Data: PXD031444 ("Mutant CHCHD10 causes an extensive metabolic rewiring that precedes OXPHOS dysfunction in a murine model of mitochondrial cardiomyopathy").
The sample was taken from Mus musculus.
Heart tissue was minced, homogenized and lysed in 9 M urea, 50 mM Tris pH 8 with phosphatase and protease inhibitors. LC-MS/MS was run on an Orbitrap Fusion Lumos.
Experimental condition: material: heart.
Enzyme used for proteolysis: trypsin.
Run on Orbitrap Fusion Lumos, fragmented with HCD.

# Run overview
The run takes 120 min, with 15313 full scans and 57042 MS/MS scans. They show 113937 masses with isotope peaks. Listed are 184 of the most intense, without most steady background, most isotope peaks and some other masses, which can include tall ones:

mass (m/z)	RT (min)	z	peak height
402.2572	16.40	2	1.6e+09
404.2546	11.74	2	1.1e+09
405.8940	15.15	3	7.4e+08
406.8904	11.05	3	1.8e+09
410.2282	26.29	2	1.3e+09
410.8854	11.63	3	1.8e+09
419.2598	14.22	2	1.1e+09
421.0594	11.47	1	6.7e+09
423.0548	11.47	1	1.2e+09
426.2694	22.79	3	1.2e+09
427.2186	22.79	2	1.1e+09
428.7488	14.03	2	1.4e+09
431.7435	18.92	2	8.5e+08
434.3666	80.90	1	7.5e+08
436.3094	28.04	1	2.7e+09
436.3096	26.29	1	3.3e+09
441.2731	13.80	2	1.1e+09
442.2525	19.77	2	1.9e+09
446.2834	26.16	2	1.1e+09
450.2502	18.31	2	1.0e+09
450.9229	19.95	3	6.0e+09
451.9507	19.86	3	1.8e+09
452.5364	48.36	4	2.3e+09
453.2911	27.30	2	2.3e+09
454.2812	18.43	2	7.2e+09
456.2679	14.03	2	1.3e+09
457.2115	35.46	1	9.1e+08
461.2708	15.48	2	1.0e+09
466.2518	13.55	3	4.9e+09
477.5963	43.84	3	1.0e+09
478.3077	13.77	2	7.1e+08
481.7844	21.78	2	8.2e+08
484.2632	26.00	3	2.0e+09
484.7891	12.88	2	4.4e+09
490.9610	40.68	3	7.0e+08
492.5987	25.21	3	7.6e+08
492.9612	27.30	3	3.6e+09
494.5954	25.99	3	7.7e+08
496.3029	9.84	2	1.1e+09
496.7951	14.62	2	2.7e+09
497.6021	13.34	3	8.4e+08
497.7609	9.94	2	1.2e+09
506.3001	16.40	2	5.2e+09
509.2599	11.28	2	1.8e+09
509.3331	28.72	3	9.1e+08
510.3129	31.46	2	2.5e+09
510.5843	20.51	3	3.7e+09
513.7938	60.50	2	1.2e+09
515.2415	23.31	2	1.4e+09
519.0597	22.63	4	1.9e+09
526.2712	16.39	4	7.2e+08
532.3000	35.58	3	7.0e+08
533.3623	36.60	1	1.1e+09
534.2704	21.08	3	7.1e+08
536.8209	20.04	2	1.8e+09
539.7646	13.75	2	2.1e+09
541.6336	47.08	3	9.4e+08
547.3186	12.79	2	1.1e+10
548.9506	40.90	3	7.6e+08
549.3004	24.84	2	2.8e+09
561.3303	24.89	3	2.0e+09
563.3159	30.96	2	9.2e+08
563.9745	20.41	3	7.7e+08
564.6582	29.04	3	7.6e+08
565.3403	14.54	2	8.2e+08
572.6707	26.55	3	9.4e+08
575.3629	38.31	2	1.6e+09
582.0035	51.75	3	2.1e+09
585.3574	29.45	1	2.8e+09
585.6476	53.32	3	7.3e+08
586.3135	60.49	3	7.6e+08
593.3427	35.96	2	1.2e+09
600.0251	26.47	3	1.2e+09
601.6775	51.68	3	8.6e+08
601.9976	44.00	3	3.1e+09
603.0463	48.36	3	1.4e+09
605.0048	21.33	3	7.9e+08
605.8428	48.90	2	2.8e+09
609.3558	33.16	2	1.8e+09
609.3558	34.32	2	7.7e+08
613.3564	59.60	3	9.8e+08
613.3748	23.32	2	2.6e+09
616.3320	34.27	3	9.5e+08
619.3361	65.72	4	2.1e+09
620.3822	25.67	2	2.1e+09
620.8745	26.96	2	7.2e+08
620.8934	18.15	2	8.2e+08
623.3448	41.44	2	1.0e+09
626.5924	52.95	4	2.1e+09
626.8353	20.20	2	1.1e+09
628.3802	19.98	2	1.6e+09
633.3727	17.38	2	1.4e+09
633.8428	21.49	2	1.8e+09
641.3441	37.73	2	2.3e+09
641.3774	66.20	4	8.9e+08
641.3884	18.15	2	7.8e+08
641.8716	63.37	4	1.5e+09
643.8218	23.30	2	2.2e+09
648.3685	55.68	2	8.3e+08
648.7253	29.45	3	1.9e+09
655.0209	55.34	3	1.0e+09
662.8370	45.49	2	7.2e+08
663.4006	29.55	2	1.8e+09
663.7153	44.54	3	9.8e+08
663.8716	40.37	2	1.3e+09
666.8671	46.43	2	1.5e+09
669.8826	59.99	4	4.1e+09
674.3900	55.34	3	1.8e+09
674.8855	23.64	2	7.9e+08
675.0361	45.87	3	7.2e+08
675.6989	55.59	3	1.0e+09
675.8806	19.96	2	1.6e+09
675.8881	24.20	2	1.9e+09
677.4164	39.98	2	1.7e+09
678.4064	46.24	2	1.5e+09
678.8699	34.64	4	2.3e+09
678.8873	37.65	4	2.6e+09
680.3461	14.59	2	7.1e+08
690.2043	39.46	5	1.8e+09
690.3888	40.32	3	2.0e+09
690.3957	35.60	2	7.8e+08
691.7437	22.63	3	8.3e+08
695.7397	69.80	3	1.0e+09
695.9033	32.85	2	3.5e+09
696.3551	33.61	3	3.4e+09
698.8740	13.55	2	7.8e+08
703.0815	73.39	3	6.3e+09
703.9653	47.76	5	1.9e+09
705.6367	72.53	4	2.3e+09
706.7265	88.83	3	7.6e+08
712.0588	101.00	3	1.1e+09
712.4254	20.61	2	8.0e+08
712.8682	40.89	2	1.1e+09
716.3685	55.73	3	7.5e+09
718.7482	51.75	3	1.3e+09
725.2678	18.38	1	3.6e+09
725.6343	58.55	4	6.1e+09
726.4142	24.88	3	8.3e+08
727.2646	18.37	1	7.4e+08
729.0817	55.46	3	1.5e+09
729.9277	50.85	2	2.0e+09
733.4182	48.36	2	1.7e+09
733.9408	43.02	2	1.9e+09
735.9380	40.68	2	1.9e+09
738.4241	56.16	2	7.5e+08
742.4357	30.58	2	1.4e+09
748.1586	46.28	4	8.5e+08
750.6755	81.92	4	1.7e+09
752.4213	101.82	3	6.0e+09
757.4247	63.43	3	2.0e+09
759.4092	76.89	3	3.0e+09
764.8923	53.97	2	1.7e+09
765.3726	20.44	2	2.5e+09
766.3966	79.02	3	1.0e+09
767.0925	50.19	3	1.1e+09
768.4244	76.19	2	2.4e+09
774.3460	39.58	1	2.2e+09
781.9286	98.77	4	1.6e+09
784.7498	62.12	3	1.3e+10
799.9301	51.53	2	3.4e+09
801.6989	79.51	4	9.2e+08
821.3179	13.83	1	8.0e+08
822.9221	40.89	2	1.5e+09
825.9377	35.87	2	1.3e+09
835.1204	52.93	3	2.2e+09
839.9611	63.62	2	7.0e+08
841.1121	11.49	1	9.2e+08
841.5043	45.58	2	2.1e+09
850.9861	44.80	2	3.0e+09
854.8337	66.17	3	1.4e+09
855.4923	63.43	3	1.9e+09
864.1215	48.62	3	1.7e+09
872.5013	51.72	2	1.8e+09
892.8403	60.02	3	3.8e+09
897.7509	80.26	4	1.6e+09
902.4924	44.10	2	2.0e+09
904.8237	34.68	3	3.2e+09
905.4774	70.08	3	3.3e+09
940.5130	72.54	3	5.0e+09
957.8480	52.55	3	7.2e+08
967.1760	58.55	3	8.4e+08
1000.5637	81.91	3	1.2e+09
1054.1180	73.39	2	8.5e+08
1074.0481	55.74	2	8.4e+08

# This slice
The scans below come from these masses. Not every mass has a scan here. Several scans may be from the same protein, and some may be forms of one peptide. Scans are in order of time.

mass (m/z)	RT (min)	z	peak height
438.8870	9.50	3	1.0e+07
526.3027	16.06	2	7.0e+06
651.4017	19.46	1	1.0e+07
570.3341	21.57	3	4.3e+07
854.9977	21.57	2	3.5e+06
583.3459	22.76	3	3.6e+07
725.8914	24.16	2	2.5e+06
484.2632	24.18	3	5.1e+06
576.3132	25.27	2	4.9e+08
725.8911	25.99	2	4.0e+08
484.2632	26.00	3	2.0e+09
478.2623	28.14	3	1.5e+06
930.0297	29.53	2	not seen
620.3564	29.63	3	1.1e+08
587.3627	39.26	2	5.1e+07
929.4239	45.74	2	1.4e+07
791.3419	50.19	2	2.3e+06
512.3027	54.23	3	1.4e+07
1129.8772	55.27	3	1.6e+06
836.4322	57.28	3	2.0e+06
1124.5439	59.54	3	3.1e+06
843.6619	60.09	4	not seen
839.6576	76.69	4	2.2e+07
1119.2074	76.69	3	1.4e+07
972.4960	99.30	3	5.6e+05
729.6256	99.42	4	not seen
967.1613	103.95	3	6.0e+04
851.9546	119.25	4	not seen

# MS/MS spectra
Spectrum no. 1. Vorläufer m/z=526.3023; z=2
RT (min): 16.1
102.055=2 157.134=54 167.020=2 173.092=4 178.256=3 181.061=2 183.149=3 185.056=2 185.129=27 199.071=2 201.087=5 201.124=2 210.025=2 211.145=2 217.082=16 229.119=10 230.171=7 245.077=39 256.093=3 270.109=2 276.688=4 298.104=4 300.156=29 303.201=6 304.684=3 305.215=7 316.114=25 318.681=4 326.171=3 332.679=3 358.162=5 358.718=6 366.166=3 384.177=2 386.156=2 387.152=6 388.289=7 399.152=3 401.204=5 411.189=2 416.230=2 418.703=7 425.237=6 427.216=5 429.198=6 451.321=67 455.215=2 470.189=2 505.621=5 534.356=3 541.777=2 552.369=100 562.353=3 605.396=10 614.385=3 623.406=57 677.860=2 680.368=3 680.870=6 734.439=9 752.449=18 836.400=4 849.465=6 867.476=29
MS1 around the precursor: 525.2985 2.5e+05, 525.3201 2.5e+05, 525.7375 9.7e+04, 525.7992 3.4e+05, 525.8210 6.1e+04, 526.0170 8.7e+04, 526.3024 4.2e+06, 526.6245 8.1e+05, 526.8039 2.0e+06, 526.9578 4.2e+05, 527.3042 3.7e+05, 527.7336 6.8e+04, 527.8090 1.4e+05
Top candidate: ALDEATK[TMTpro], probability 98%
Protein: Medium-chain specific acyl-CoA dehydrogenase, mitochondrial (Acadm, P45952)
Fragment matches:
102.055  immonium E
157.134  a2
173.092  AT internal
185.129  b2
201.087  EA internal
201.124  LD-CO internal
217.082  DE-CO internal
229.119  LD internal
245.077  DE internal
298.104  DEA-H2O internal
300.156  b3
305.215  whole tag
316.114  DEA internal
358.162  LDE internal
401.204  a4
411.189  b4-H2O
425.237  y5-H2O++
429.198  b4
451.321  y1
534.356  y2-H2O
552.369  y2
605.396  y3-H2O
623.406  y3
734.439  y4-H2O
752.449  y4
849.465  y5-H2O
867.476  y5

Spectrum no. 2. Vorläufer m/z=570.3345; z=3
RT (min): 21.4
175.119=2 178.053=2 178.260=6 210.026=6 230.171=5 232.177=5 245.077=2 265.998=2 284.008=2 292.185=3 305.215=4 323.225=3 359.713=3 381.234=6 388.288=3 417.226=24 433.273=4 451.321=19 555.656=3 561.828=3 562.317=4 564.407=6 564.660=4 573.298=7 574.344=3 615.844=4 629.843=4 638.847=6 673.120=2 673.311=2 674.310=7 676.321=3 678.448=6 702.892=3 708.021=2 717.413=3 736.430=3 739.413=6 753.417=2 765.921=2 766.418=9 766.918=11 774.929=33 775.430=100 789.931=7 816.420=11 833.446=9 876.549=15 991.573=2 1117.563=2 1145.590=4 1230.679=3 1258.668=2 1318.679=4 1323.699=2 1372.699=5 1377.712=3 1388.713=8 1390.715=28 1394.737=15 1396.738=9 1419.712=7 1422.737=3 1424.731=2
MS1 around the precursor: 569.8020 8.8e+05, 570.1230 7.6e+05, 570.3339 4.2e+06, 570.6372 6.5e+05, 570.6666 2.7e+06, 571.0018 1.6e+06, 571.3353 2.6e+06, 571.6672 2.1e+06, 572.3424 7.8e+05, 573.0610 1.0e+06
Top candidate: [TMTpro]-QERDPTNIK[TMTpro], probability 99%
Protein: Glyceraldehyde-3-phosphate dehydrogenase (Gapdh, P16858)
Fragment matches:
305.215  whole tag
359.713  b3++
417.226  b4++
433.273  b1
451.321  y1
562.317  b2
564.407  y2
564.660  prec-NH3+++
573.298  b7++
574.344  y7++
629.843  b8++
678.448  y3
816.420  b4-NH3
833.446  b4
876.549  y5
991.573  y6
1145.590  b7
1230.679  a8
1258.668  b8

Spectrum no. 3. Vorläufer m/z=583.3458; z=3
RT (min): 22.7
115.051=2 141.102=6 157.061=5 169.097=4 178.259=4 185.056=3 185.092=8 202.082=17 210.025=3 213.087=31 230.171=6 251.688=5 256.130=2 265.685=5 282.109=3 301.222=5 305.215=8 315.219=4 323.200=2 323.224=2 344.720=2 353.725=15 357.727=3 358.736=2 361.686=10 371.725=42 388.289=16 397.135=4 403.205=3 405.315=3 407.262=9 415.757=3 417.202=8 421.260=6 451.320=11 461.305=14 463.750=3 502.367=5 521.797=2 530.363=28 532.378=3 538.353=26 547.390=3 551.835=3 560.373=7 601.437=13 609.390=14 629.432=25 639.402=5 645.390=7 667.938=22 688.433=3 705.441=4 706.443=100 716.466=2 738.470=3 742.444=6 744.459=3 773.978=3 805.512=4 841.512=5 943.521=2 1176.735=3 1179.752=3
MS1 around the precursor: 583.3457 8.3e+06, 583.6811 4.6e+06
Top candidate: SNPDPK[TMTpro]VPASK[TMTpro], probability 99%
Protein: Medium-chain specific acyl-CoA dehydrogenase, mitochondrial (Acadm, P45952)
Fragment matches:
141.102  PA-CO internal
169.097  PA internal
185.056  b2-NH3
185.092  PD-CO internal
202.082  b2
213.087  PD internal
256.130  PAS internal
282.109  b3-NH3
305.215  whole tag
344.720  y4-H2O++
353.725  y4++
397.135  b4-NH3
451.320  y1
463.750  b6-NH3++
502.367  PK[TMTpro]-CO internal
521.797  b7++
530.363  PK[TMTpro] internal
532.378  K[TMTpro]V internal
538.353  y2
609.390  y3
629.432  PK[TMTpro]V internal
645.390  DPK[TMTpro] internal
667.938  y7++
688.433  y4-H2O
706.443  y4
742.444  PDPK[TMTpro] internal
744.459  DPK[TMTpro]V internal
773.978  y9++
805.512  y5
841.512  PDPK[TMTpro]V internal
943.521  b6

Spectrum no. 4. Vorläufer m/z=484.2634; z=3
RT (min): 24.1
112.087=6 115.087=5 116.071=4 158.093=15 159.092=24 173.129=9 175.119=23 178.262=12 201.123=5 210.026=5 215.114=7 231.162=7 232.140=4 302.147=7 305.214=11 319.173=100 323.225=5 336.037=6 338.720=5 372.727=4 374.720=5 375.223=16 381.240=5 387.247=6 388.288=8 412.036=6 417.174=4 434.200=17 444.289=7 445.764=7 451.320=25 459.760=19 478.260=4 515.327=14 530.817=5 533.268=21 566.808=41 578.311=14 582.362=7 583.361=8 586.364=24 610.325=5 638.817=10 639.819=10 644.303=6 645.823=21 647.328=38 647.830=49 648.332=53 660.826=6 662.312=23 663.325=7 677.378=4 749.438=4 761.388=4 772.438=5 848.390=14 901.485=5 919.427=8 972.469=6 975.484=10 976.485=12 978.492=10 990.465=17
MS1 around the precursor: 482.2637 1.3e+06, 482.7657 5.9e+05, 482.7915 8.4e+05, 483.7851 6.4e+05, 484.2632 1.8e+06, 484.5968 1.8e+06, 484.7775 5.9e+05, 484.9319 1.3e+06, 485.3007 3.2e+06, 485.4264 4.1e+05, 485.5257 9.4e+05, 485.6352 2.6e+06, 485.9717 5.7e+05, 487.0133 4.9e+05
Top candidate: [TMTpro]-RAAWEVDSGR, probability 99%
Protein: Medium-chain specific acyl-CoA dehydrogenase, mitochondrial (Acadm, P45952)
Fragment matches:
112.087  immonium R-NH3
158.093  y1-NH3
159.092  immonium W
175.119  y1
215.114  y2-NH3
231.162  b1++
232.140  y2
302.147  y3-NH3
305.214  whole tag
319.173  y3
417.174  y4-NH3
434.200  y4
459.760  b5++
478.260  prec-H2O+++
515.327  b2-NH3
533.268  y5
566.808  b7++
586.364  b3-NH3
610.325  b8++
644.303  y6-H2O
662.312  y6
772.438  b4-NH3
848.390  y7
901.485  b5-NH3
919.427  y8
990.465  y9

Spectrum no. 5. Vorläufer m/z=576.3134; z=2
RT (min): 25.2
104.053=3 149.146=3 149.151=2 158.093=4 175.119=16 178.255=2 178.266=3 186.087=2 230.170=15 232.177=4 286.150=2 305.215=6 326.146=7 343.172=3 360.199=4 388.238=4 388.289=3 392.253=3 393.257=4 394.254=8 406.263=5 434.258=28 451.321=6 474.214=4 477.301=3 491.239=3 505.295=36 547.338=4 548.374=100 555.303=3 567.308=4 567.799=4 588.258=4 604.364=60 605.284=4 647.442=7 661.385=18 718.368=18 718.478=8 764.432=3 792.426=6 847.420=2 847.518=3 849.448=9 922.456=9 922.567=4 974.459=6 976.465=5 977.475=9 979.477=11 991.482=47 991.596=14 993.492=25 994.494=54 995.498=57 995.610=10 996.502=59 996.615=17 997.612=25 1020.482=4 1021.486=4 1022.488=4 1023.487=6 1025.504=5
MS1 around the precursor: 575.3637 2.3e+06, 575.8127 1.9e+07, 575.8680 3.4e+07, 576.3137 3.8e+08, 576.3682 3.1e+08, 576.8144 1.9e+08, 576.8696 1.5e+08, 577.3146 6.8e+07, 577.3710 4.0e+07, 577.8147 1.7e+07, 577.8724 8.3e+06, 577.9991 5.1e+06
Top candidate: [TMTpro]-ELNMGQR, probability 99%
Protein: Medium-chain specific acyl-CoA dehydrogenase, mitochondrial (Acadm, P45952)
Fragment matches:
104.053  immonium M
158.093  y1-NH3
175.119  y1
286.150  y2-NH3
305.215  whole tag
343.172  y3-NH3
360.199  y3
406.263  a1
434.258  b1
474.214  y4-NH3
491.239  y4
547.338  b2
567.308  prec-H2O++
567.799  prec-NH3++
588.258  y5-NH3
605.284  y5
661.385  b3
718.368  y6
764.432  a4
792.426  b4
849.448  b5

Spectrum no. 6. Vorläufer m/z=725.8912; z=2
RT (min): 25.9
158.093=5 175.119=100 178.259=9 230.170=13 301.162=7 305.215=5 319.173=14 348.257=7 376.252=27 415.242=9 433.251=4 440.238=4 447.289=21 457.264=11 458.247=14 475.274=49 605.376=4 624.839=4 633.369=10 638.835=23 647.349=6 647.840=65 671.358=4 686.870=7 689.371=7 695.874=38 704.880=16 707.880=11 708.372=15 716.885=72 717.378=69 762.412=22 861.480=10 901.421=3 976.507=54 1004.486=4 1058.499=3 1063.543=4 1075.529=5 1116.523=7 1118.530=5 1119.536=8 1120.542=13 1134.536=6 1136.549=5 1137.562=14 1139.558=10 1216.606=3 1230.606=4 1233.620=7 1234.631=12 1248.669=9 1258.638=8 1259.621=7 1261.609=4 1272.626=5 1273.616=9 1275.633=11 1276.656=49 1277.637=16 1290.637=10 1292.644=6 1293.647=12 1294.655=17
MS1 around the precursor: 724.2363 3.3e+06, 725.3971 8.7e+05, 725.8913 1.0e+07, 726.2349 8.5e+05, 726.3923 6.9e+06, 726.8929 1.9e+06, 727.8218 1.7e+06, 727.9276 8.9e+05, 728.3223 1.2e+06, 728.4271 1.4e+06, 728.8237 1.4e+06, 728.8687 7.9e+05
Top candidate: [TMTpro]-AAWEVDSGRR, probability 99%
Protein: Medium-chain specific acyl-CoA dehydrogenase, mitochondrial (Acadm, P45952)
Fragment matches:
158.093  y1-NH3
175.119  y1
301.162  SGR internal
305.215  whole tag
348.257  a1
376.252  b1
447.289  b2
457.264  y4-H2O
458.247  y4-NH3
475.274  y4
605.376  a3
633.369  b3
638.835  b9++
671.358  y6-H2O
689.371  y6
716.885  prec-H2O++
717.378  prec-NH3++
762.412  b4
861.480  b5
976.507  b6
1004.486  y8
1058.499  y9-NH3
1063.543  b7
1075.529  y9
1248.669  a9
1276.656  b9

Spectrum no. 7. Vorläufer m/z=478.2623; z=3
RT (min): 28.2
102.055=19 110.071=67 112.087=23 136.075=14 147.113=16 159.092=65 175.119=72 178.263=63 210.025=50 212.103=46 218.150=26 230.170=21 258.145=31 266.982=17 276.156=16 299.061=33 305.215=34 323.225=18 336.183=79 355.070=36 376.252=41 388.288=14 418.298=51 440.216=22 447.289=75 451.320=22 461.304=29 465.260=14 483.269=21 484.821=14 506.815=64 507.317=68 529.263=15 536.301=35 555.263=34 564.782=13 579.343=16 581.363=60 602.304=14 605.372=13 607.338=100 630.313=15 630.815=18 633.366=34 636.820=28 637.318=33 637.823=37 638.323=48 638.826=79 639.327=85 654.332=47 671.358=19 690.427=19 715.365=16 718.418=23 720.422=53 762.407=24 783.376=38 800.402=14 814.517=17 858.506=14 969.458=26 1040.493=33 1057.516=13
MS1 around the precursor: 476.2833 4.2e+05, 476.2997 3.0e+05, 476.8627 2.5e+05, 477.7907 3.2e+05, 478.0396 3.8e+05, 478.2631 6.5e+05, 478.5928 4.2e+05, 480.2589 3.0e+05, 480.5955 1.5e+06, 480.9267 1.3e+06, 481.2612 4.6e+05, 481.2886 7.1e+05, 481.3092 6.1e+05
Relative to scan 6, this peptide measures about 18.00 Da lighter. Shared peaks include scan 6's b1, b2, b3, b4 and y1. Moved by the same mass: that scan's y6 to 671.358, y9 to 1057.516.
Top candidate: [TMTpro]-AAWEVD[Dehydrated]SGRR, probability 55%; alternatively [TMTpro]-AAWEVDS[Dehydrated]GRR, probability 30%
Positional isomers that this scan does not fully resolve.
Protein: Medium-chain specific acyl-CoA dehydrogenase, mitochondrial (Acadm, P45952)
Fragment matches (top candidate):
102.055  immonium E
112.087  immonium R-NH3
159.092  immonium W
175.119  y1
305.215  whole tag
336.183  y6++
376.252  b1
447.289  b2
529.263  y9++
555.263  y5-NH3
605.372  a3
633.366  b3
654.332  y6-NH3
671.358  y6
762.407  b4
783.376  y7-NH3
800.402  y7
969.458  y8-NH3
1040.493  y9-NH3
1057.516  y9

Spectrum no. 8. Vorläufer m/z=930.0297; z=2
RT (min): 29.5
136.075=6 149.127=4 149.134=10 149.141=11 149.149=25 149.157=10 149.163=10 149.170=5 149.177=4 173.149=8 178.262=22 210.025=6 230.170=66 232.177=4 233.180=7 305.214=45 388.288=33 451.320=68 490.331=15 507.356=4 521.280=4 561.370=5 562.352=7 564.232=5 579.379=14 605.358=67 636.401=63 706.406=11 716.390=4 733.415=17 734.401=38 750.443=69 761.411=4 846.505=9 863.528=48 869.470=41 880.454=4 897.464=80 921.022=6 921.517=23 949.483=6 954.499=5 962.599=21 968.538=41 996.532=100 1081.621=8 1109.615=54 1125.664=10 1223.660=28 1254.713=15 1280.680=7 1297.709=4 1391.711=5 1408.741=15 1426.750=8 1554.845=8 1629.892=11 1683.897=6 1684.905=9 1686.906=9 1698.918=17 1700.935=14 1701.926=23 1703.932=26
Top candidate: K[TMTpro]GDEYVINGQK[TMTpro], probability 75%; alternatively [TMTpro]-KGDEYVINGQK[TMTpro], probability 25%
Positional isomers that this scan does not fully resolve.
Protein: Medium-chain specific acyl-CoA dehydrogenase, mitochondrial (Acadm, P45952)
Fragment matches (top candidate):
136.075  immonium Y
305.214  whole tag
451.320  y1
490.331  b2
561.370  y2-H2O
562.352  y2-NH3
579.379  y2
605.358  b3
636.401  y3
706.406  a4
716.390  b4-H2O
733.415  y4-NH3
734.401  b4
750.443  y4
846.505  y5-NH3
863.528  y5
869.470  a5
897.464  b5
921.022  prec-H2O++
921.517  prec-NH3++
962.599  y6
968.538  a6
996.532  b6
1081.621  a7
1109.615  b7
1125.664  y7
1223.660  b8
1254.713  y8
1280.680  b9
1391.711  b10-NH3
1408.741  b10
1426.750  y10

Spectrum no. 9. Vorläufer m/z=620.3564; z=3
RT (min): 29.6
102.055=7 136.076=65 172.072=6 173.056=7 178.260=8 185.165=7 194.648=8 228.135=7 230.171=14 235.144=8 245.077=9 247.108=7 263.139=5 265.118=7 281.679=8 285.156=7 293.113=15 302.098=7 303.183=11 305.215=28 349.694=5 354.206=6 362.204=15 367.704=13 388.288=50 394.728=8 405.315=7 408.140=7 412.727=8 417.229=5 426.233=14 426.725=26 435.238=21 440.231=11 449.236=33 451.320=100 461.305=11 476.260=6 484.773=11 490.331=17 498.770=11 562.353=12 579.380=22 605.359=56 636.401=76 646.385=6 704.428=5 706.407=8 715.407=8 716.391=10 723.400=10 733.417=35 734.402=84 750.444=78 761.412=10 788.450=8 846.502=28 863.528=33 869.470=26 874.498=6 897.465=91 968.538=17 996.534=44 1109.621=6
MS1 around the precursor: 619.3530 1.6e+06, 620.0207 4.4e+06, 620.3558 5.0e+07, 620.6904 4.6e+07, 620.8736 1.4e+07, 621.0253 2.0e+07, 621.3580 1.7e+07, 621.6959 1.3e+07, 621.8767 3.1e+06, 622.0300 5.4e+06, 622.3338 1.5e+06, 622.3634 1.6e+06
Top candidate: K[TMTpro]GDEYVINGQK[TMTpro], probability 70%; alternatively [TMTpro]-KGDEYVINGQK[TMTpro], probability 30%
Positional isomers that this scan does not fully resolve.
Protein: Medium-chain specific acyl-CoA dehydrogenase, mitochondrial (Acadm, P45952)
Fragment matches (top candidate):
102.055  immonium E
136.076  immonium Y
172.072  NG internal
173.056  GD internal
228.135  IN internal
235.144  YV-CO internal
245.077  DE internal
263.139  YV internal
265.118  EY-CO internal
281.679  y2-NH3++
285.156  ING internal
293.113  EY internal
302.098  GDE internal
303.183  b3++
305.215  whole tag
367.704  b4++
405.315  a1
408.140  DEY internal
440.231  b5-H2O++
449.236  b5++
451.320  y1
490.331  b2
498.770  b6++
562.353  y2-NH3
579.380  y2
605.359  b3
636.401  y3
706.407  a4
716.391  b4-H2O
733.417  y4-NH3
734.402  b4
750.444  y4
846.502  y5-NH3
863.528  y5
869.470  a5
897.465  b5
968.538  a6
996.534  b6
1109.621  b7

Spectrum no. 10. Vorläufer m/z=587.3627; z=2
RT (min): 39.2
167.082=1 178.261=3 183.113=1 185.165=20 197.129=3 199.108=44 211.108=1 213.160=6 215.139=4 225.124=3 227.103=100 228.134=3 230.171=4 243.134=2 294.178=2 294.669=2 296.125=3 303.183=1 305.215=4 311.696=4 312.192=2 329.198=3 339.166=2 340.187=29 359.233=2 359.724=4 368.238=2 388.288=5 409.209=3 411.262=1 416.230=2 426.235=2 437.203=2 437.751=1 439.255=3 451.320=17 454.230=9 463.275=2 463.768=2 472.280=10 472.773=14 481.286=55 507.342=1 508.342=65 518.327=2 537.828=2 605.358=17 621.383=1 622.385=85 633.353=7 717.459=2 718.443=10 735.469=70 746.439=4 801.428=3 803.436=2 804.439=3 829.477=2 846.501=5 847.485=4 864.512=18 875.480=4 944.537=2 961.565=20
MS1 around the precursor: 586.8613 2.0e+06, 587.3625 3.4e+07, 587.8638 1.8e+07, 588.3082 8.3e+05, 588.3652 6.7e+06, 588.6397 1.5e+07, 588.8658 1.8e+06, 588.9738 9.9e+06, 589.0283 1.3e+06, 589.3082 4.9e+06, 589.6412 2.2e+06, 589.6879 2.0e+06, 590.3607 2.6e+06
Top candidate: VIPELNGK[TMTpro], probability 99%
Protein: Glyceraldehyde-3-phosphate dehydrogenase (Gapdh, P16858)
Fragment matches:
185.165  a2
199.108  PE-CO internal
213.160  b2
215.139  EL-CO internal
225.124  EL-H2O internal
227.103  PE internal
228.134  LN internal
243.134  EL internal
305.215  whole tag
340.187  IPE internal
359.724  y4-NH3++
368.238  y4++
411.262  a4
439.255  b4
451.320  y1
454.230  PELN internal
472.280  y6-H2O++
472.773  y6-NH3++
481.286  y6++
508.342  y2
537.828  y7++
605.358  y3-NH3
622.385  y3
717.459  y4-H2O
718.443  y4-NH3
735.469  y4
846.501  y5-H2O
847.485  y5-NH3
864.512  y5
944.537  y6-NH3
961.565  y6

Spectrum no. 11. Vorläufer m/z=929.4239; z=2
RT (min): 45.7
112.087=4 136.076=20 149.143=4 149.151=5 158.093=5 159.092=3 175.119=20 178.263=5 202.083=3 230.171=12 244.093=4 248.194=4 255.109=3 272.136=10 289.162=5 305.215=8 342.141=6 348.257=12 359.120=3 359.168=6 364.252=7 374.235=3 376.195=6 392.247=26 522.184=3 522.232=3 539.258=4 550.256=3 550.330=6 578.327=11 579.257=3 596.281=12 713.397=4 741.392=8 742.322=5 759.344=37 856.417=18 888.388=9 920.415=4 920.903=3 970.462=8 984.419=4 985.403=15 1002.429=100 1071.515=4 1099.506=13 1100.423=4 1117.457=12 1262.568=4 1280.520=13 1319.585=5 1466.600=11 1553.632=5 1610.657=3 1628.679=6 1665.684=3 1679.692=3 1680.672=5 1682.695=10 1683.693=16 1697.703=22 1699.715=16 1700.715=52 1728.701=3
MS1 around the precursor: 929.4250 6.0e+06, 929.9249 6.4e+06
Top candidate: [TMTpro]-SWYDNEYGYSNR, probability 99%
Protein: Glyceraldehyde-3-phosphate dehydrogenase (Gapdh, P16858)
Fragment matches:
112.087  immonium R-NH3
136.076  immonium Y
158.093  y1-NH3
159.092  immonium W
175.119  y1
202.083  SN internal
244.093  NE internal
272.136  y2-NH3
289.162  y2
305.215  whole tag
359.120  DNE internal
359.168  y3-NH3
364.252  a1
376.195  y3
392.247  b1
522.184  YDNE internal
522.232  y4-NH3
539.258  y4
550.330  a2
578.327  b2
579.257  y5-NH3
596.281  y5
713.397  a3
741.392  b3
742.322  y6-NH3
759.344  y6
856.417  b4
888.388  y7
920.415  prec-H2O++
920.903  prec-NH3++
970.462  b5
984.419  y8-H2O
985.403  y8-NH3
1002.429  y8
1071.515  a6
1099.506  b6
1100.423  y9-NH3
1117.457  y9
1262.568  b7
1280.520  y10
1319.585  b8
1466.600  y11

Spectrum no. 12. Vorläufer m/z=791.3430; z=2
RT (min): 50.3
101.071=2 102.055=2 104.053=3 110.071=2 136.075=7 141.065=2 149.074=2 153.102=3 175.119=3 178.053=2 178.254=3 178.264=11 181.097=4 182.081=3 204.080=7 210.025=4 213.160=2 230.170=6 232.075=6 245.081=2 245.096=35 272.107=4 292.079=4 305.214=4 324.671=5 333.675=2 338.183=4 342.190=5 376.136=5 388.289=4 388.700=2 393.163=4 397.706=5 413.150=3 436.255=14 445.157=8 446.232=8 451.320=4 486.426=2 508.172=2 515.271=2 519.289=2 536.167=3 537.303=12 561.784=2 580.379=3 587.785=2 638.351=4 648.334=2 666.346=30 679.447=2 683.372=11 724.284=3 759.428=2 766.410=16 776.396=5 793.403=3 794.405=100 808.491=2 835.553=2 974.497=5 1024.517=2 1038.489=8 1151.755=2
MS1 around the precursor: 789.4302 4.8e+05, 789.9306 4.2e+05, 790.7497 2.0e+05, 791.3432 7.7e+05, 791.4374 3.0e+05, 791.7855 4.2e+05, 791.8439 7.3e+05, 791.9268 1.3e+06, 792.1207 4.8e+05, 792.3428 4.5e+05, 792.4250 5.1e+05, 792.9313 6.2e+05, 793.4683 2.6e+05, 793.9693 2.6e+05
Top candidate: [TMTpro]-MTEQPM[Oxidation]MC[Carbamidomethyl]AY, probability 95%
Protein: Medium-chain specific acyl-CoA dehydrogenase, mitochondrial (Acadm, P45952)
Fragment matches:
101.071  immonium Q
102.055  immonium E
104.053  immonium M
136.075  immonium Y
182.081  y1
204.080  C[Carbamidomethyl]A-CO internal
232.075  C[Carbamidomethyl]A internal
245.096  PM[Oxidation] internal
292.079  MC[Carbamidomethyl] internal
305.214  whole tag
376.136  PM[Oxidation]M internal
413.150  y3
436.255  b1
519.289  b2-H2O
536.167  PM[Oxidation]MC[Carbamidomethyl] internal
537.303  b2
638.351  a3
648.334  b3-H2O
666.346  b3
724.284  y6-CH4SO
766.410  a4
776.396  b4-H2O
794.405  b4
974.497  b6-CH4SO
1038.489  b6

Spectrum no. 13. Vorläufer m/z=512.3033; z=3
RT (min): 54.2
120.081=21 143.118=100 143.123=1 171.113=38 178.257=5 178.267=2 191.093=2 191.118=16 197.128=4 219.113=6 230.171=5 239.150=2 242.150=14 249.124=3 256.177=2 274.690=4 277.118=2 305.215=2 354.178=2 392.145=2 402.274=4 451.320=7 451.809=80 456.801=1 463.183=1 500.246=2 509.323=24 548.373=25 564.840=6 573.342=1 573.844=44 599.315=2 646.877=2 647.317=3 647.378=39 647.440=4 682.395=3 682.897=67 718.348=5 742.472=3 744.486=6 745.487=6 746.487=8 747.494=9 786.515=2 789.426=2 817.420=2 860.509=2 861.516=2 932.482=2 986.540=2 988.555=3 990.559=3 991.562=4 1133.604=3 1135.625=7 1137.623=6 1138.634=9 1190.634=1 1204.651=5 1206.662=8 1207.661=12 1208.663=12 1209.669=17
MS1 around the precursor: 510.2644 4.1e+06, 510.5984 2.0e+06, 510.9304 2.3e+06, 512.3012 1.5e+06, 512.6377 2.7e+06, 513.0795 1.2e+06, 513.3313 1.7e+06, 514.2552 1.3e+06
Top candidate: GIAFEDVRVPK[TMTpro], probability 99%
Protein: Medium-chain specific acyl-CoA dehydrogenase, mitochondrial (Acadm, P45952)
Fragment matches:
120.081  immonium F
143.118  a2
171.113  b2
191.118  AF-CO internal
197.128  VP internal
219.113  AF internal
242.150  b3
249.124  FE-CO internal
256.177  VR internal
274.690  y2++
277.118  FE internal
305.215  whole tag
392.145  FED internal
402.274  y4++
451.320  y1
451.809  y5++
463.183  AFED internal
500.246  b5-H2O
509.323  y6++
548.373  y2
564.840  y7-H2O++
573.844  y7++
647.378  y8++
647.440  y3
682.897  y9++
786.515  y4-NH3

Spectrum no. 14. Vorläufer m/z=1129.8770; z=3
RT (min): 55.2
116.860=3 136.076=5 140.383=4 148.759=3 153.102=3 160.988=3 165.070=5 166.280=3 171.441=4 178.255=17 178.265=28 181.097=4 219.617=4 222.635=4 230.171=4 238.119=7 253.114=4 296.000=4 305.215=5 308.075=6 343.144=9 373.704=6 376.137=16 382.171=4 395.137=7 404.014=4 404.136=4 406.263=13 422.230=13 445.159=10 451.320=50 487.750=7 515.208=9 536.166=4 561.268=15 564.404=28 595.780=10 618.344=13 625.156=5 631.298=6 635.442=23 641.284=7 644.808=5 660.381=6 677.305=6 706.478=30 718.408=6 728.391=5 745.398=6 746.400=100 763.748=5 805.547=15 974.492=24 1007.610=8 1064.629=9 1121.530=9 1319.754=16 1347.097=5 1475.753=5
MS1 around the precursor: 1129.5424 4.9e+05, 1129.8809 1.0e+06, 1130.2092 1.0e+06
Top candidate: [TMTpro]-M[Oxidation]TEQPM[Oxidation]MC[Carbamidomethyl]AYC[Carbamidomethyl]VTEPSAGSDVAAIK[TMTpro], probability 35%; alternatively [TMTpro]-M[Oxidation]TEQPMM[Oxidation]C[Carbamidomethyl]AYC[Carbamidomethyl]VTEPSAGSDVAAIK[TMTpro], probability 30%; alternatively [TMTpro]-MTEQPM[Oxidation]M[Oxidation]C[Carbamidomethyl]AYC[Carbamidomethyl]VTEPSAGSDVAAIK[TMTpro], probability 25%
Positional isomers that this scan does not fully resolve.
Protein: Medium-chain specific acyl-CoA dehydrogenase, mitochondrial (Acadm, P45952)
Fragment matches (top candidate):
136.076  immonium Y
305.215  whole tag
376.137  PM[Oxidation]M internal
395.137  C[Carbamidomethyl]AY internal
451.320  y1
515.208  PSAGSD internal
536.166  PM[Oxidation]MC[Carbamidomethyl] internal
564.404  y2
618.344  b3-CH4SO
635.442  y3
660.381  y11++
706.478  y4
746.400  b4-CH4SO
805.547  y5
1007.610  y7
1064.629  y8
1121.530  b7-CH4SO
1319.754  y11

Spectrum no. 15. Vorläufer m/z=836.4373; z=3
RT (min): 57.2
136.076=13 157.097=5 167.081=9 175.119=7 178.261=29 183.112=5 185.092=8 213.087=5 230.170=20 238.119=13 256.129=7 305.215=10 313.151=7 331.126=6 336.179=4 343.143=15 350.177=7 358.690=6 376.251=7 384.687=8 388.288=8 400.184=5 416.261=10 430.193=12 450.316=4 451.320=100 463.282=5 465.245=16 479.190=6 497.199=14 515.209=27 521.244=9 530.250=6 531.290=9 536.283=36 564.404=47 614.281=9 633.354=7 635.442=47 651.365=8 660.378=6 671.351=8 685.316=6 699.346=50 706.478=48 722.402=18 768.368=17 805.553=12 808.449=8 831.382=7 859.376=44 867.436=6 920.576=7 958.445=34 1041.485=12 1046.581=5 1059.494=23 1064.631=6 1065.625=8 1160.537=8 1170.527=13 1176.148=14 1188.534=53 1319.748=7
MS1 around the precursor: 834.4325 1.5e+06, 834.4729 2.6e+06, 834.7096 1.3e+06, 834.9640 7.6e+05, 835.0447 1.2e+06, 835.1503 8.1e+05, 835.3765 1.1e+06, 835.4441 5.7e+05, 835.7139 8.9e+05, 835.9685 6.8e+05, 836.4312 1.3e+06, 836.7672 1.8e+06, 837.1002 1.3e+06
Top candidate: [TMTpro]-C[Carbamidomethyl]AYC[Carbamidomethyl]VTEPSAGSDVAAIK[TMTpro], probability 90%
Protein: Medium-chain specific acyl-CoA dehydrogenase, mitochondrial (Acadm, P45952)
Fragment matches:
136.076  immonium Y
157.097  PS-CO internal
167.081  PS-H2O internal
185.092  PS internal
238.119  PSA-H2O internal
256.129  PSA internal
305.215  whole tag
313.151  PSAG internal
331.126  AGSD internal
400.184  PSAGS internal
451.320  y1
465.245  b1
515.209  PSAGSD internal
536.283  b2
564.404  y2
635.442  y3
660.378  y11++
671.351  a3
699.346  b3
706.478  y4
805.553  y5
831.382  a4
859.376  b4
920.576  y6
958.445  b5
1041.485  b6-H2O
1059.494  b6
1064.631  y8
1065.625  y8 13C
1160.537  a7
1170.527  b7-H2O
1188.534  b7
1319.748  y11

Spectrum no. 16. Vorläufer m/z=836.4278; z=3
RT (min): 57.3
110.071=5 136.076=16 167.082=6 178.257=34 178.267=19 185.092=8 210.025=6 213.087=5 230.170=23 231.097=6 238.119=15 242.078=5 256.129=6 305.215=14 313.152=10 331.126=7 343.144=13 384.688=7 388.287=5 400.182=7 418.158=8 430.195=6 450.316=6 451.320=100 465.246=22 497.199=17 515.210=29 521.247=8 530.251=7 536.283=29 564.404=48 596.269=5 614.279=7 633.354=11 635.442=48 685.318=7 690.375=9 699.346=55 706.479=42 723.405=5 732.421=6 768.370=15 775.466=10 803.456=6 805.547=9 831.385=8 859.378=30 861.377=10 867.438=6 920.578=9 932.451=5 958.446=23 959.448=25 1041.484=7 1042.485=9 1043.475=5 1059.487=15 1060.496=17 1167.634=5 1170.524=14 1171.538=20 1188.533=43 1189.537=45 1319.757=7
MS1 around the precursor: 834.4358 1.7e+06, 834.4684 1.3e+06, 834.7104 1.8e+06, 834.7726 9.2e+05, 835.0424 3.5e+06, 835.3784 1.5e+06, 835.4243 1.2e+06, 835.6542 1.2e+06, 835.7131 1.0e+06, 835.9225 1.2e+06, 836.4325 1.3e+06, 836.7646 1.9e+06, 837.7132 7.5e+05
Same precursor as scan 15 and at about the same time. Shared peaks include scan 15's b7, y1, y2, y3, y4, y5, y6 and y11.
Top candidate: [TMTpro]-C[Carbamidomethyl]AYC[Carbamidomethyl]VTEPSAGSDVAAIK[TMTpro], probability 99%
Protein: Medium-chain specific acyl-CoA dehydrogenase, mitochondrial (Acadm, P45952)
Fragment matches:
136.076  immonium Y
167.082  PS-H2O internal
185.092  PS internal
213.087  TE-H2O internal
231.097  TE internal
238.119  PSA-H2O internal
256.129  PSA internal
305.215  whole tag
313.152  PSAG internal
331.126  AGSD internal
400.182  PSAGS internal
451.320  y1
465.246  b1
515.210  PSAGSD internal
536.283  b2
564.404  y2
635.442  y3
699.346  b3
706.479  y4
805.547  y5
831.385  a4
859.378  b4
920.578  y6
958.446  b5
959.448  b5 13C
1041.484  b6-H2O
1042.485  b6-H2O 13C
1059.487  b6
1060.496  b6 13C
1170.524  b7-H2O
1188.533  b7
1189.537  b7 13C
1319.757  y11

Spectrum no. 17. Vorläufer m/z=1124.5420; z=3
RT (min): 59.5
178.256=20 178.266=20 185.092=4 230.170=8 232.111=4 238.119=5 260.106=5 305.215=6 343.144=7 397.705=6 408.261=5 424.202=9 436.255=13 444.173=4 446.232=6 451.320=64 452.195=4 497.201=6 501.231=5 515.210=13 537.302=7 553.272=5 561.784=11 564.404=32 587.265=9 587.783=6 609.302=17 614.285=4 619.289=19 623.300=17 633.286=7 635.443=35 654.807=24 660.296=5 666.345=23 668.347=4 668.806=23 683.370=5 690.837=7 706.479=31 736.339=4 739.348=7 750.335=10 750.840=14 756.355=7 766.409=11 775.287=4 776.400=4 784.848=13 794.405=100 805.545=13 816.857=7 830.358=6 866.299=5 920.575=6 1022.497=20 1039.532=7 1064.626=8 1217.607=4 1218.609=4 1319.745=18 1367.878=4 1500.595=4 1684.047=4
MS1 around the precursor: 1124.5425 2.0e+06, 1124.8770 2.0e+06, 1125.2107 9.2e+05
Against scan 12, this peptide measures about 1789.93 Da heavier. Shared peaks include scan 12's b1, b2, b3 and b4.
Top candidate: [TMTpro]-MTEQPMM[Oxidation]C[Carbamidomethyl]AYC[Carbamidomethyl]VTEPSAGSDVAAIK[TMTpro], probability 98%
Protein: Medium-chain specific acyl-CoA dehydrogenase, mitochondrial (Acadm, P45952)
Fragment matches:
185.092  PS internal
232.111  C[Carbamidomethyl]V-CO internal
260.106  C[Carbamidomethyl]V internal
305.215  whole tag
408.261  a1
436.255  b1
451.320  y1
515.210  PSAGSD internal
537.302  b2
564.404  y2
635.443  y3
666.345  b3
706.479  y4
766.409  a4
776.400  b4-H2O
794.405  b4
805.545  y5
920.575  y6
1022.497  b6
1064.626  y8
1319.745  y11

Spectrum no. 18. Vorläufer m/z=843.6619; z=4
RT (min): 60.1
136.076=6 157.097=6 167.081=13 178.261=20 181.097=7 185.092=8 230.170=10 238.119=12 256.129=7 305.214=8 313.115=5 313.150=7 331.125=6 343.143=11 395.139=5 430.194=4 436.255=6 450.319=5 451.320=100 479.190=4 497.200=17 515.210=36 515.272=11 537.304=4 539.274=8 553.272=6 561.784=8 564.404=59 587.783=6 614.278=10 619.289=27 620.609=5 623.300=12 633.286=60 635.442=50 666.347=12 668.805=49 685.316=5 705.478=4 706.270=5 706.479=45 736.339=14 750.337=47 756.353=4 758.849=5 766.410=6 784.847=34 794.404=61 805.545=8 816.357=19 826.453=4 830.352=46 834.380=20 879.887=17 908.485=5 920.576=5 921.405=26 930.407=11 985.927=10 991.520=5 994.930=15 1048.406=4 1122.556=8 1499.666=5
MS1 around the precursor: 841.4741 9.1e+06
Same neutral mass as scan 17, in a different charge state. A modification may sit on another residue here, which would move the fragments between the two sites. The peaks in common include scan 17's b3, b4, y1, y2, y3, y4, y5 and y6.
Top candidate: [TMTpro]-MTEQPM[Oxidation]MC[Carbamidomethyl]AYC[Carbamidomethyl]VTEPSAGSDVAAIK[TMTpro], probability 55%; alternatively [TMTpro]-MTEQPMM[Oxidation]C[Carbamidomethyl]AYC[Carbamidomethyl]VTEPSAGSDVAAIK[TMTpro], probability 35%
Positional isomers that this scan does not fully resolve.
Protein: Medium-chain specific acyl-CoA dehydrogenase, mitochondrial (Acadm, P45952)
Fragment matches (top candidate):
136.076  immonium Y
238.119  PSA-H2O internal
256.129  PSA internal
305.214  whole tag
313.150  PSAG internal
331.125  AGSD internal
395.139  C[Carbamidomethyl]AY internal
436.255  b1
451.320  y1
515.210  PSAGSD internal
537.304  b2
564.404  y2
635.442  y3
666.347  b3
706.479  y4
766.410  a4
794.404  b4
805.545  y5
920.576  y6
1499.666  b10-CH4SO

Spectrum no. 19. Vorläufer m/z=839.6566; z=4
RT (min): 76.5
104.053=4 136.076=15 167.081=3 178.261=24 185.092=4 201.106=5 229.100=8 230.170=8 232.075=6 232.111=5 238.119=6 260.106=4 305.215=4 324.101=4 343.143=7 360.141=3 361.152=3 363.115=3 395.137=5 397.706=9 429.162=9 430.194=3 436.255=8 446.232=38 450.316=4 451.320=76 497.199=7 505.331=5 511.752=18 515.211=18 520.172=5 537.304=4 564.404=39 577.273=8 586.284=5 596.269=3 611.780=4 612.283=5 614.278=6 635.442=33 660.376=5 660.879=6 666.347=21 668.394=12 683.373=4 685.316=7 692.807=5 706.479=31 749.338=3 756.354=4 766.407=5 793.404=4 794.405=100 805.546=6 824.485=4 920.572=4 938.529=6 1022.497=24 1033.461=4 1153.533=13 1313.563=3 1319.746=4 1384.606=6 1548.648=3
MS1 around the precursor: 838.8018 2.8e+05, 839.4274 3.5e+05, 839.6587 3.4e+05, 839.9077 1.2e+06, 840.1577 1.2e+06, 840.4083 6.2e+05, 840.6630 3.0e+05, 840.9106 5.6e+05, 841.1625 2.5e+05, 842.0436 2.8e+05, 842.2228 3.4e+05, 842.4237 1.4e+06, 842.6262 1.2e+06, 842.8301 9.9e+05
Compared with scan 17, this peptide measures about 16.01 Da lighter. The peaks in common include scan 17's b6, y1, y2, y3, y4, y5, y6 and y11.
Top candidate: [TMTpro]-MTEQPMMC[Carbamidomethyl]AYC[Carbamidomethyl]VTEPSAGSDVAAIK[TMTpro], probability 99%
Protein: Medium-chain specific acyl-CoA dehydrogenase, mitochondrial (Acadm, P45952)
Fragment matches:
104.053  immonium M
136.076  immonium Y
167.081  PS-H2O internal
185.092  PS internal
201.106  PM-CO internal
229.100  PM internal
232.075  C[Carbamidomethyl]A internal
232.111  C[Carbamidomethyl]V-CO internal
260.106  C[Carbamidomethyl]V internal
305.215  whole tag
324.101  YC[Carbamidomethyl] internal
343.143  C[Carbamidomethyl]VT-H2O internal
360.141  PMM internal
361.152  C[Carbamidomethyl]VT internal
363.115  MC[Carbamidomethyl]A internal
395.137  C[Carbamidomethyl]AY internal
436.255  b1
451.320  y1
515.211  PSAGSD internal
520.172  PMMC[Carbamidomethyl] internal
537.304  b2
564.404  y2
635.442  y3
660.376  y11++
660.879  y11++ 13C
666.347  b3
706.479  y4
766.407  a4
794.405  b4
805.546  y5
920.572  y6
1022.497  b6
1153.533  b7
1313.563  b8
1319.746  y11
1384.606  b9

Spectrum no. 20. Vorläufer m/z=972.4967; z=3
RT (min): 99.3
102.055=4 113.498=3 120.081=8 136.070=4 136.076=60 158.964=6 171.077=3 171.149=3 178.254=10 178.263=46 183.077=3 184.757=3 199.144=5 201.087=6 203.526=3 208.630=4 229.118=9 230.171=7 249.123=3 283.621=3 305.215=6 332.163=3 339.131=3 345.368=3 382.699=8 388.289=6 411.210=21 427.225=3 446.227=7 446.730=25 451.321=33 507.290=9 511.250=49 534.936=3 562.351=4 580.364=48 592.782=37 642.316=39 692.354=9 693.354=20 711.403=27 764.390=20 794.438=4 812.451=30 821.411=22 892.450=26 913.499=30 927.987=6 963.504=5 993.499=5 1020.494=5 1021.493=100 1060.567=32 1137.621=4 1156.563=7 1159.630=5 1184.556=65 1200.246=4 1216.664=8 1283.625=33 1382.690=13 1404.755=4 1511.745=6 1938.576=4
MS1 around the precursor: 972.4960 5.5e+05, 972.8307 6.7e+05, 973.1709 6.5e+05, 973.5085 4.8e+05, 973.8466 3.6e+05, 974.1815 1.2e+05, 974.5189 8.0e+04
Top candidate: [TMTpro]-W[Oxidation]GEAGAEYVVESTGVFTTMEK[TMTpro], probability 90%
Protein: Glyceraldehyde-3-phosphate dehydrogenase (Gapdh, P16858)
Fragment matches:
102.055  immonium E
120.081  immonium F
136.076  immonium Y
171.149  VV-CO internal
183.077  EA-H2O internal
199.144  VV internal
201.087  EA internal
229.118  VE internal
249.123  FT internal
305.215  whole tag
451.321  y1
507.290  b1
562.351  y2-H2O
580.364  y2
693.354  b3
711.403  y3
764.390  b4
794.438  y4-H2O
812.451  y4
821.411  b5
892.450  b6
913.499  y5
993.499  a7
1021.493  b7
1060.567  y6
1156.563  a8
1159.630  y7
1184.556  b8
1216.664  y8
1283.625  b9
1382.690  b10
1511.745  b11

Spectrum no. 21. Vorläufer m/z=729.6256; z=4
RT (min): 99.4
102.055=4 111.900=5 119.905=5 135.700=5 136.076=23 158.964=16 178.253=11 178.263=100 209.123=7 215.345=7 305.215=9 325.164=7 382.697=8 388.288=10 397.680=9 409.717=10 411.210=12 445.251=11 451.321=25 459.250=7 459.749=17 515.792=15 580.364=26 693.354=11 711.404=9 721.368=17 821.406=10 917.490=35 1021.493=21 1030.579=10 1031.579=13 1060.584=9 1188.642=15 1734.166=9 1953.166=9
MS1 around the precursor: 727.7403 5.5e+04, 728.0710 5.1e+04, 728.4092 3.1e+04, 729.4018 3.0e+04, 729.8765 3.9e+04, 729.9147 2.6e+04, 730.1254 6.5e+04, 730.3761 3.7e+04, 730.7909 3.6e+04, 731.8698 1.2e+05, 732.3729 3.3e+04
Top candidate: [TMTpro]-W[Oxidation]GEAGAEYVVESTGVFTTMEK[TMTpro], probability 40%
Protein: Glyceraldehyde-3-phosphate dehydrogenase (Gapdh, P16858), if the peptide is right
Fragment matches:
102.055  immonium E
136.076  immonium Y
305.215  whole tag
451.321  y1
580.364  y2
693.354  b3
711.404  y3
821.406  b5
1021.493  b7

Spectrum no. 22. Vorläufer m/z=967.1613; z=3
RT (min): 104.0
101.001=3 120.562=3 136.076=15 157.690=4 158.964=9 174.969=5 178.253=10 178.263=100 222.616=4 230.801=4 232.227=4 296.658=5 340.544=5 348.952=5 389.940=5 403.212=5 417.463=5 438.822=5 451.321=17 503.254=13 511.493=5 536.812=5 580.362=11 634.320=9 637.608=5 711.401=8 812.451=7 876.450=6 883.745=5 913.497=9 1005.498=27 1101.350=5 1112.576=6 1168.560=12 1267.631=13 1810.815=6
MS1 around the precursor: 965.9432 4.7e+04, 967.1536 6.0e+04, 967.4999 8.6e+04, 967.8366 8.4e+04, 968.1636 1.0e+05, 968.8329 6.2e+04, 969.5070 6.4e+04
Relative to scan 20, this peptide measures about 16.01 Da lighter. Shared peaks include that scan's y1, y2, y3, y4 and y5. Shifted by that mass: scan 20's b6 to 876.450, b7 to 1005.498, b8 to 1168.560, b9 to 1267.631.
Top candidate: [TMTpro]-WGEAGAEYVVESTGVFTTMEK[TMTpro], probability 90%
Protein: Glyceraldehyde-3-phosphate dehydrogenase (Gapdh, P16858)
Fragment matches:
136.076  immonium Y
451.321  y1
580.362  y2
711.401  y3
812.451  y4
876.450  b6
913.497  y5
1005.498  b7
1168.560  b8
1267.631  b9

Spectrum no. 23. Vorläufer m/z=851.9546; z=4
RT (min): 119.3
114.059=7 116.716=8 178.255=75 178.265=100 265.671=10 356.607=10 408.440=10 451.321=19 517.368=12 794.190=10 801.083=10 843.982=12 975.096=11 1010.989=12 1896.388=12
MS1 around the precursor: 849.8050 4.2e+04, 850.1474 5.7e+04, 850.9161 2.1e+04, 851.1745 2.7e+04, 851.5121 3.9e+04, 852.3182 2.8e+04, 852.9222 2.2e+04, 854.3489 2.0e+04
Top candidate: none found

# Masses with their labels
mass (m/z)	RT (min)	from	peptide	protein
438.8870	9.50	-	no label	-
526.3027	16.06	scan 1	ALDEATK[TMTpro]	Acadm
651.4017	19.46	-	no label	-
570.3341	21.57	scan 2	[TMTpro]-QERDPTNIK[TMTpro]	Gapdh
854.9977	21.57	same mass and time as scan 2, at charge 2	[TMTpro]-QERDPTNIK[TMTpro]	Gapdh
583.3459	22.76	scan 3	SNPDPK[TMTpro]VPASK[TMTpro]	Acadm
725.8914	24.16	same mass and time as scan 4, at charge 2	[TMTpro]-RAAWEVDSGR	Acadm
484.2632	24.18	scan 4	[TMTpro]-RAAWEVDSGR	Acadm
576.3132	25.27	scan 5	[TMTpro]-ELNMGQR	Acadm
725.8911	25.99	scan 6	[TMTpro]-AAWEVDSGRR	Acadm
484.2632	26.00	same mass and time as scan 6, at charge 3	[TMTpro]-AAWEVDSGRR	Acadm
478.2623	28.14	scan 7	[TMTpro]-AAWEVD[Dehydrated]SGRR (site uncertain)	Acadm
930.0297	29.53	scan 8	K[TMTpro]GDEYVINGQK[TMTpro] (site uncertain)	Acadm
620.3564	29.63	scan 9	K[TMTpro]GDEYVINGQK[TMTpro] (site uncertain)	Acadm
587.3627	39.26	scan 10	VIPELNGK[TMTpro]	Gapdh
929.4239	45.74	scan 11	[TMTpro]-SWYDNEYGYSNR	Gapdh
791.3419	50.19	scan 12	[TMTpro]-MTEQPM[Oxidation]MC[Carbamidomethyl]AY	Acadm
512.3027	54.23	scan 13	GIAFEDVRVPK[TMTpro]	Acadm
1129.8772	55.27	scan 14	[TMTpro]-M[Oxidation]TEQPM[Oxidation]MC[Carbamidomethyl]AYC[Carbamidomethyl]VTEPSAGSDVAAIK[TMTpro] (site uncertain)	Acadm
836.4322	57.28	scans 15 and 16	[TMTpro]-C[Carbamidomethyl]AYC[Carbamidomethyl]VTEPSAGSDVAAIK[TMTpro]	Acadm
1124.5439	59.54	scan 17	[TMTpro]-MTEQPMM[Oxidation]C[Carbamidomethyl]AYC[Carbamidomethyl]VTEPSAGSDVAAIK[TMTpro]	Acadm
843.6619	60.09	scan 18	[TMTpro]-MTEQPM[Oxidation]MC[Carbamidomethyl]AYC[Carbamidomethyl]VTEPSAGSDVAAIK[TMTpro] (site uncertain)	Acadm
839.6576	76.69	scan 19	[TMTpro]-MTEQPMMC[Carbamidomethyl]AYC[Carbamidomethyl]VTEPSAGSDVAAIK[TMTpro]	Acadm
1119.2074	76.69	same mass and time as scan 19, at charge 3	[TMTpro]-MTEQPMMC[Carbamidomethyl]AYC[Carbamidomethyl]VTEPSAGSDVAAIK[TMTpro]	Acadm
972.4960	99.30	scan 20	[TMTpro]-W[Oxidation]GEAGAEYVVESTGVFTTMEK[TMTpro]	Gapdh
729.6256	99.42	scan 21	[TMTpro]-W[Oxidation]GEAGAEYVVESTGVFTTMEK[TMTpro] (only a guess)	Gapdh, if the peptide is right
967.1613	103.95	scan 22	[TMTpro]-WGEAGAEYVVESTGVFTTMEK[TMTpro]	Gapdh
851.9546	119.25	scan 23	no label	-

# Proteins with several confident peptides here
- Scans 1, 3, 4, 5, 6, 7, 8, 9, 12, 13, 14, 15, 16, 17, 18 and 19: 10 peptides of Medium-chain specific acyl-CoA dehydrogenase, mitochondrial (Acadm, P45952). These scans cover residues 149-173, 179-189, 207-217, 237-243, 249-259, 295-301 and 339-349 of its 421 residues.
- Scans 2, 10, 11, 20 and 22: 4 peptides of Glyceraldehyde-3-phosphate dehydrogenase (Gapdh, P16858). These scans cover residues 76-105, 218-225 and 310-321 of its 333 residues. Scan 21 may belong here too.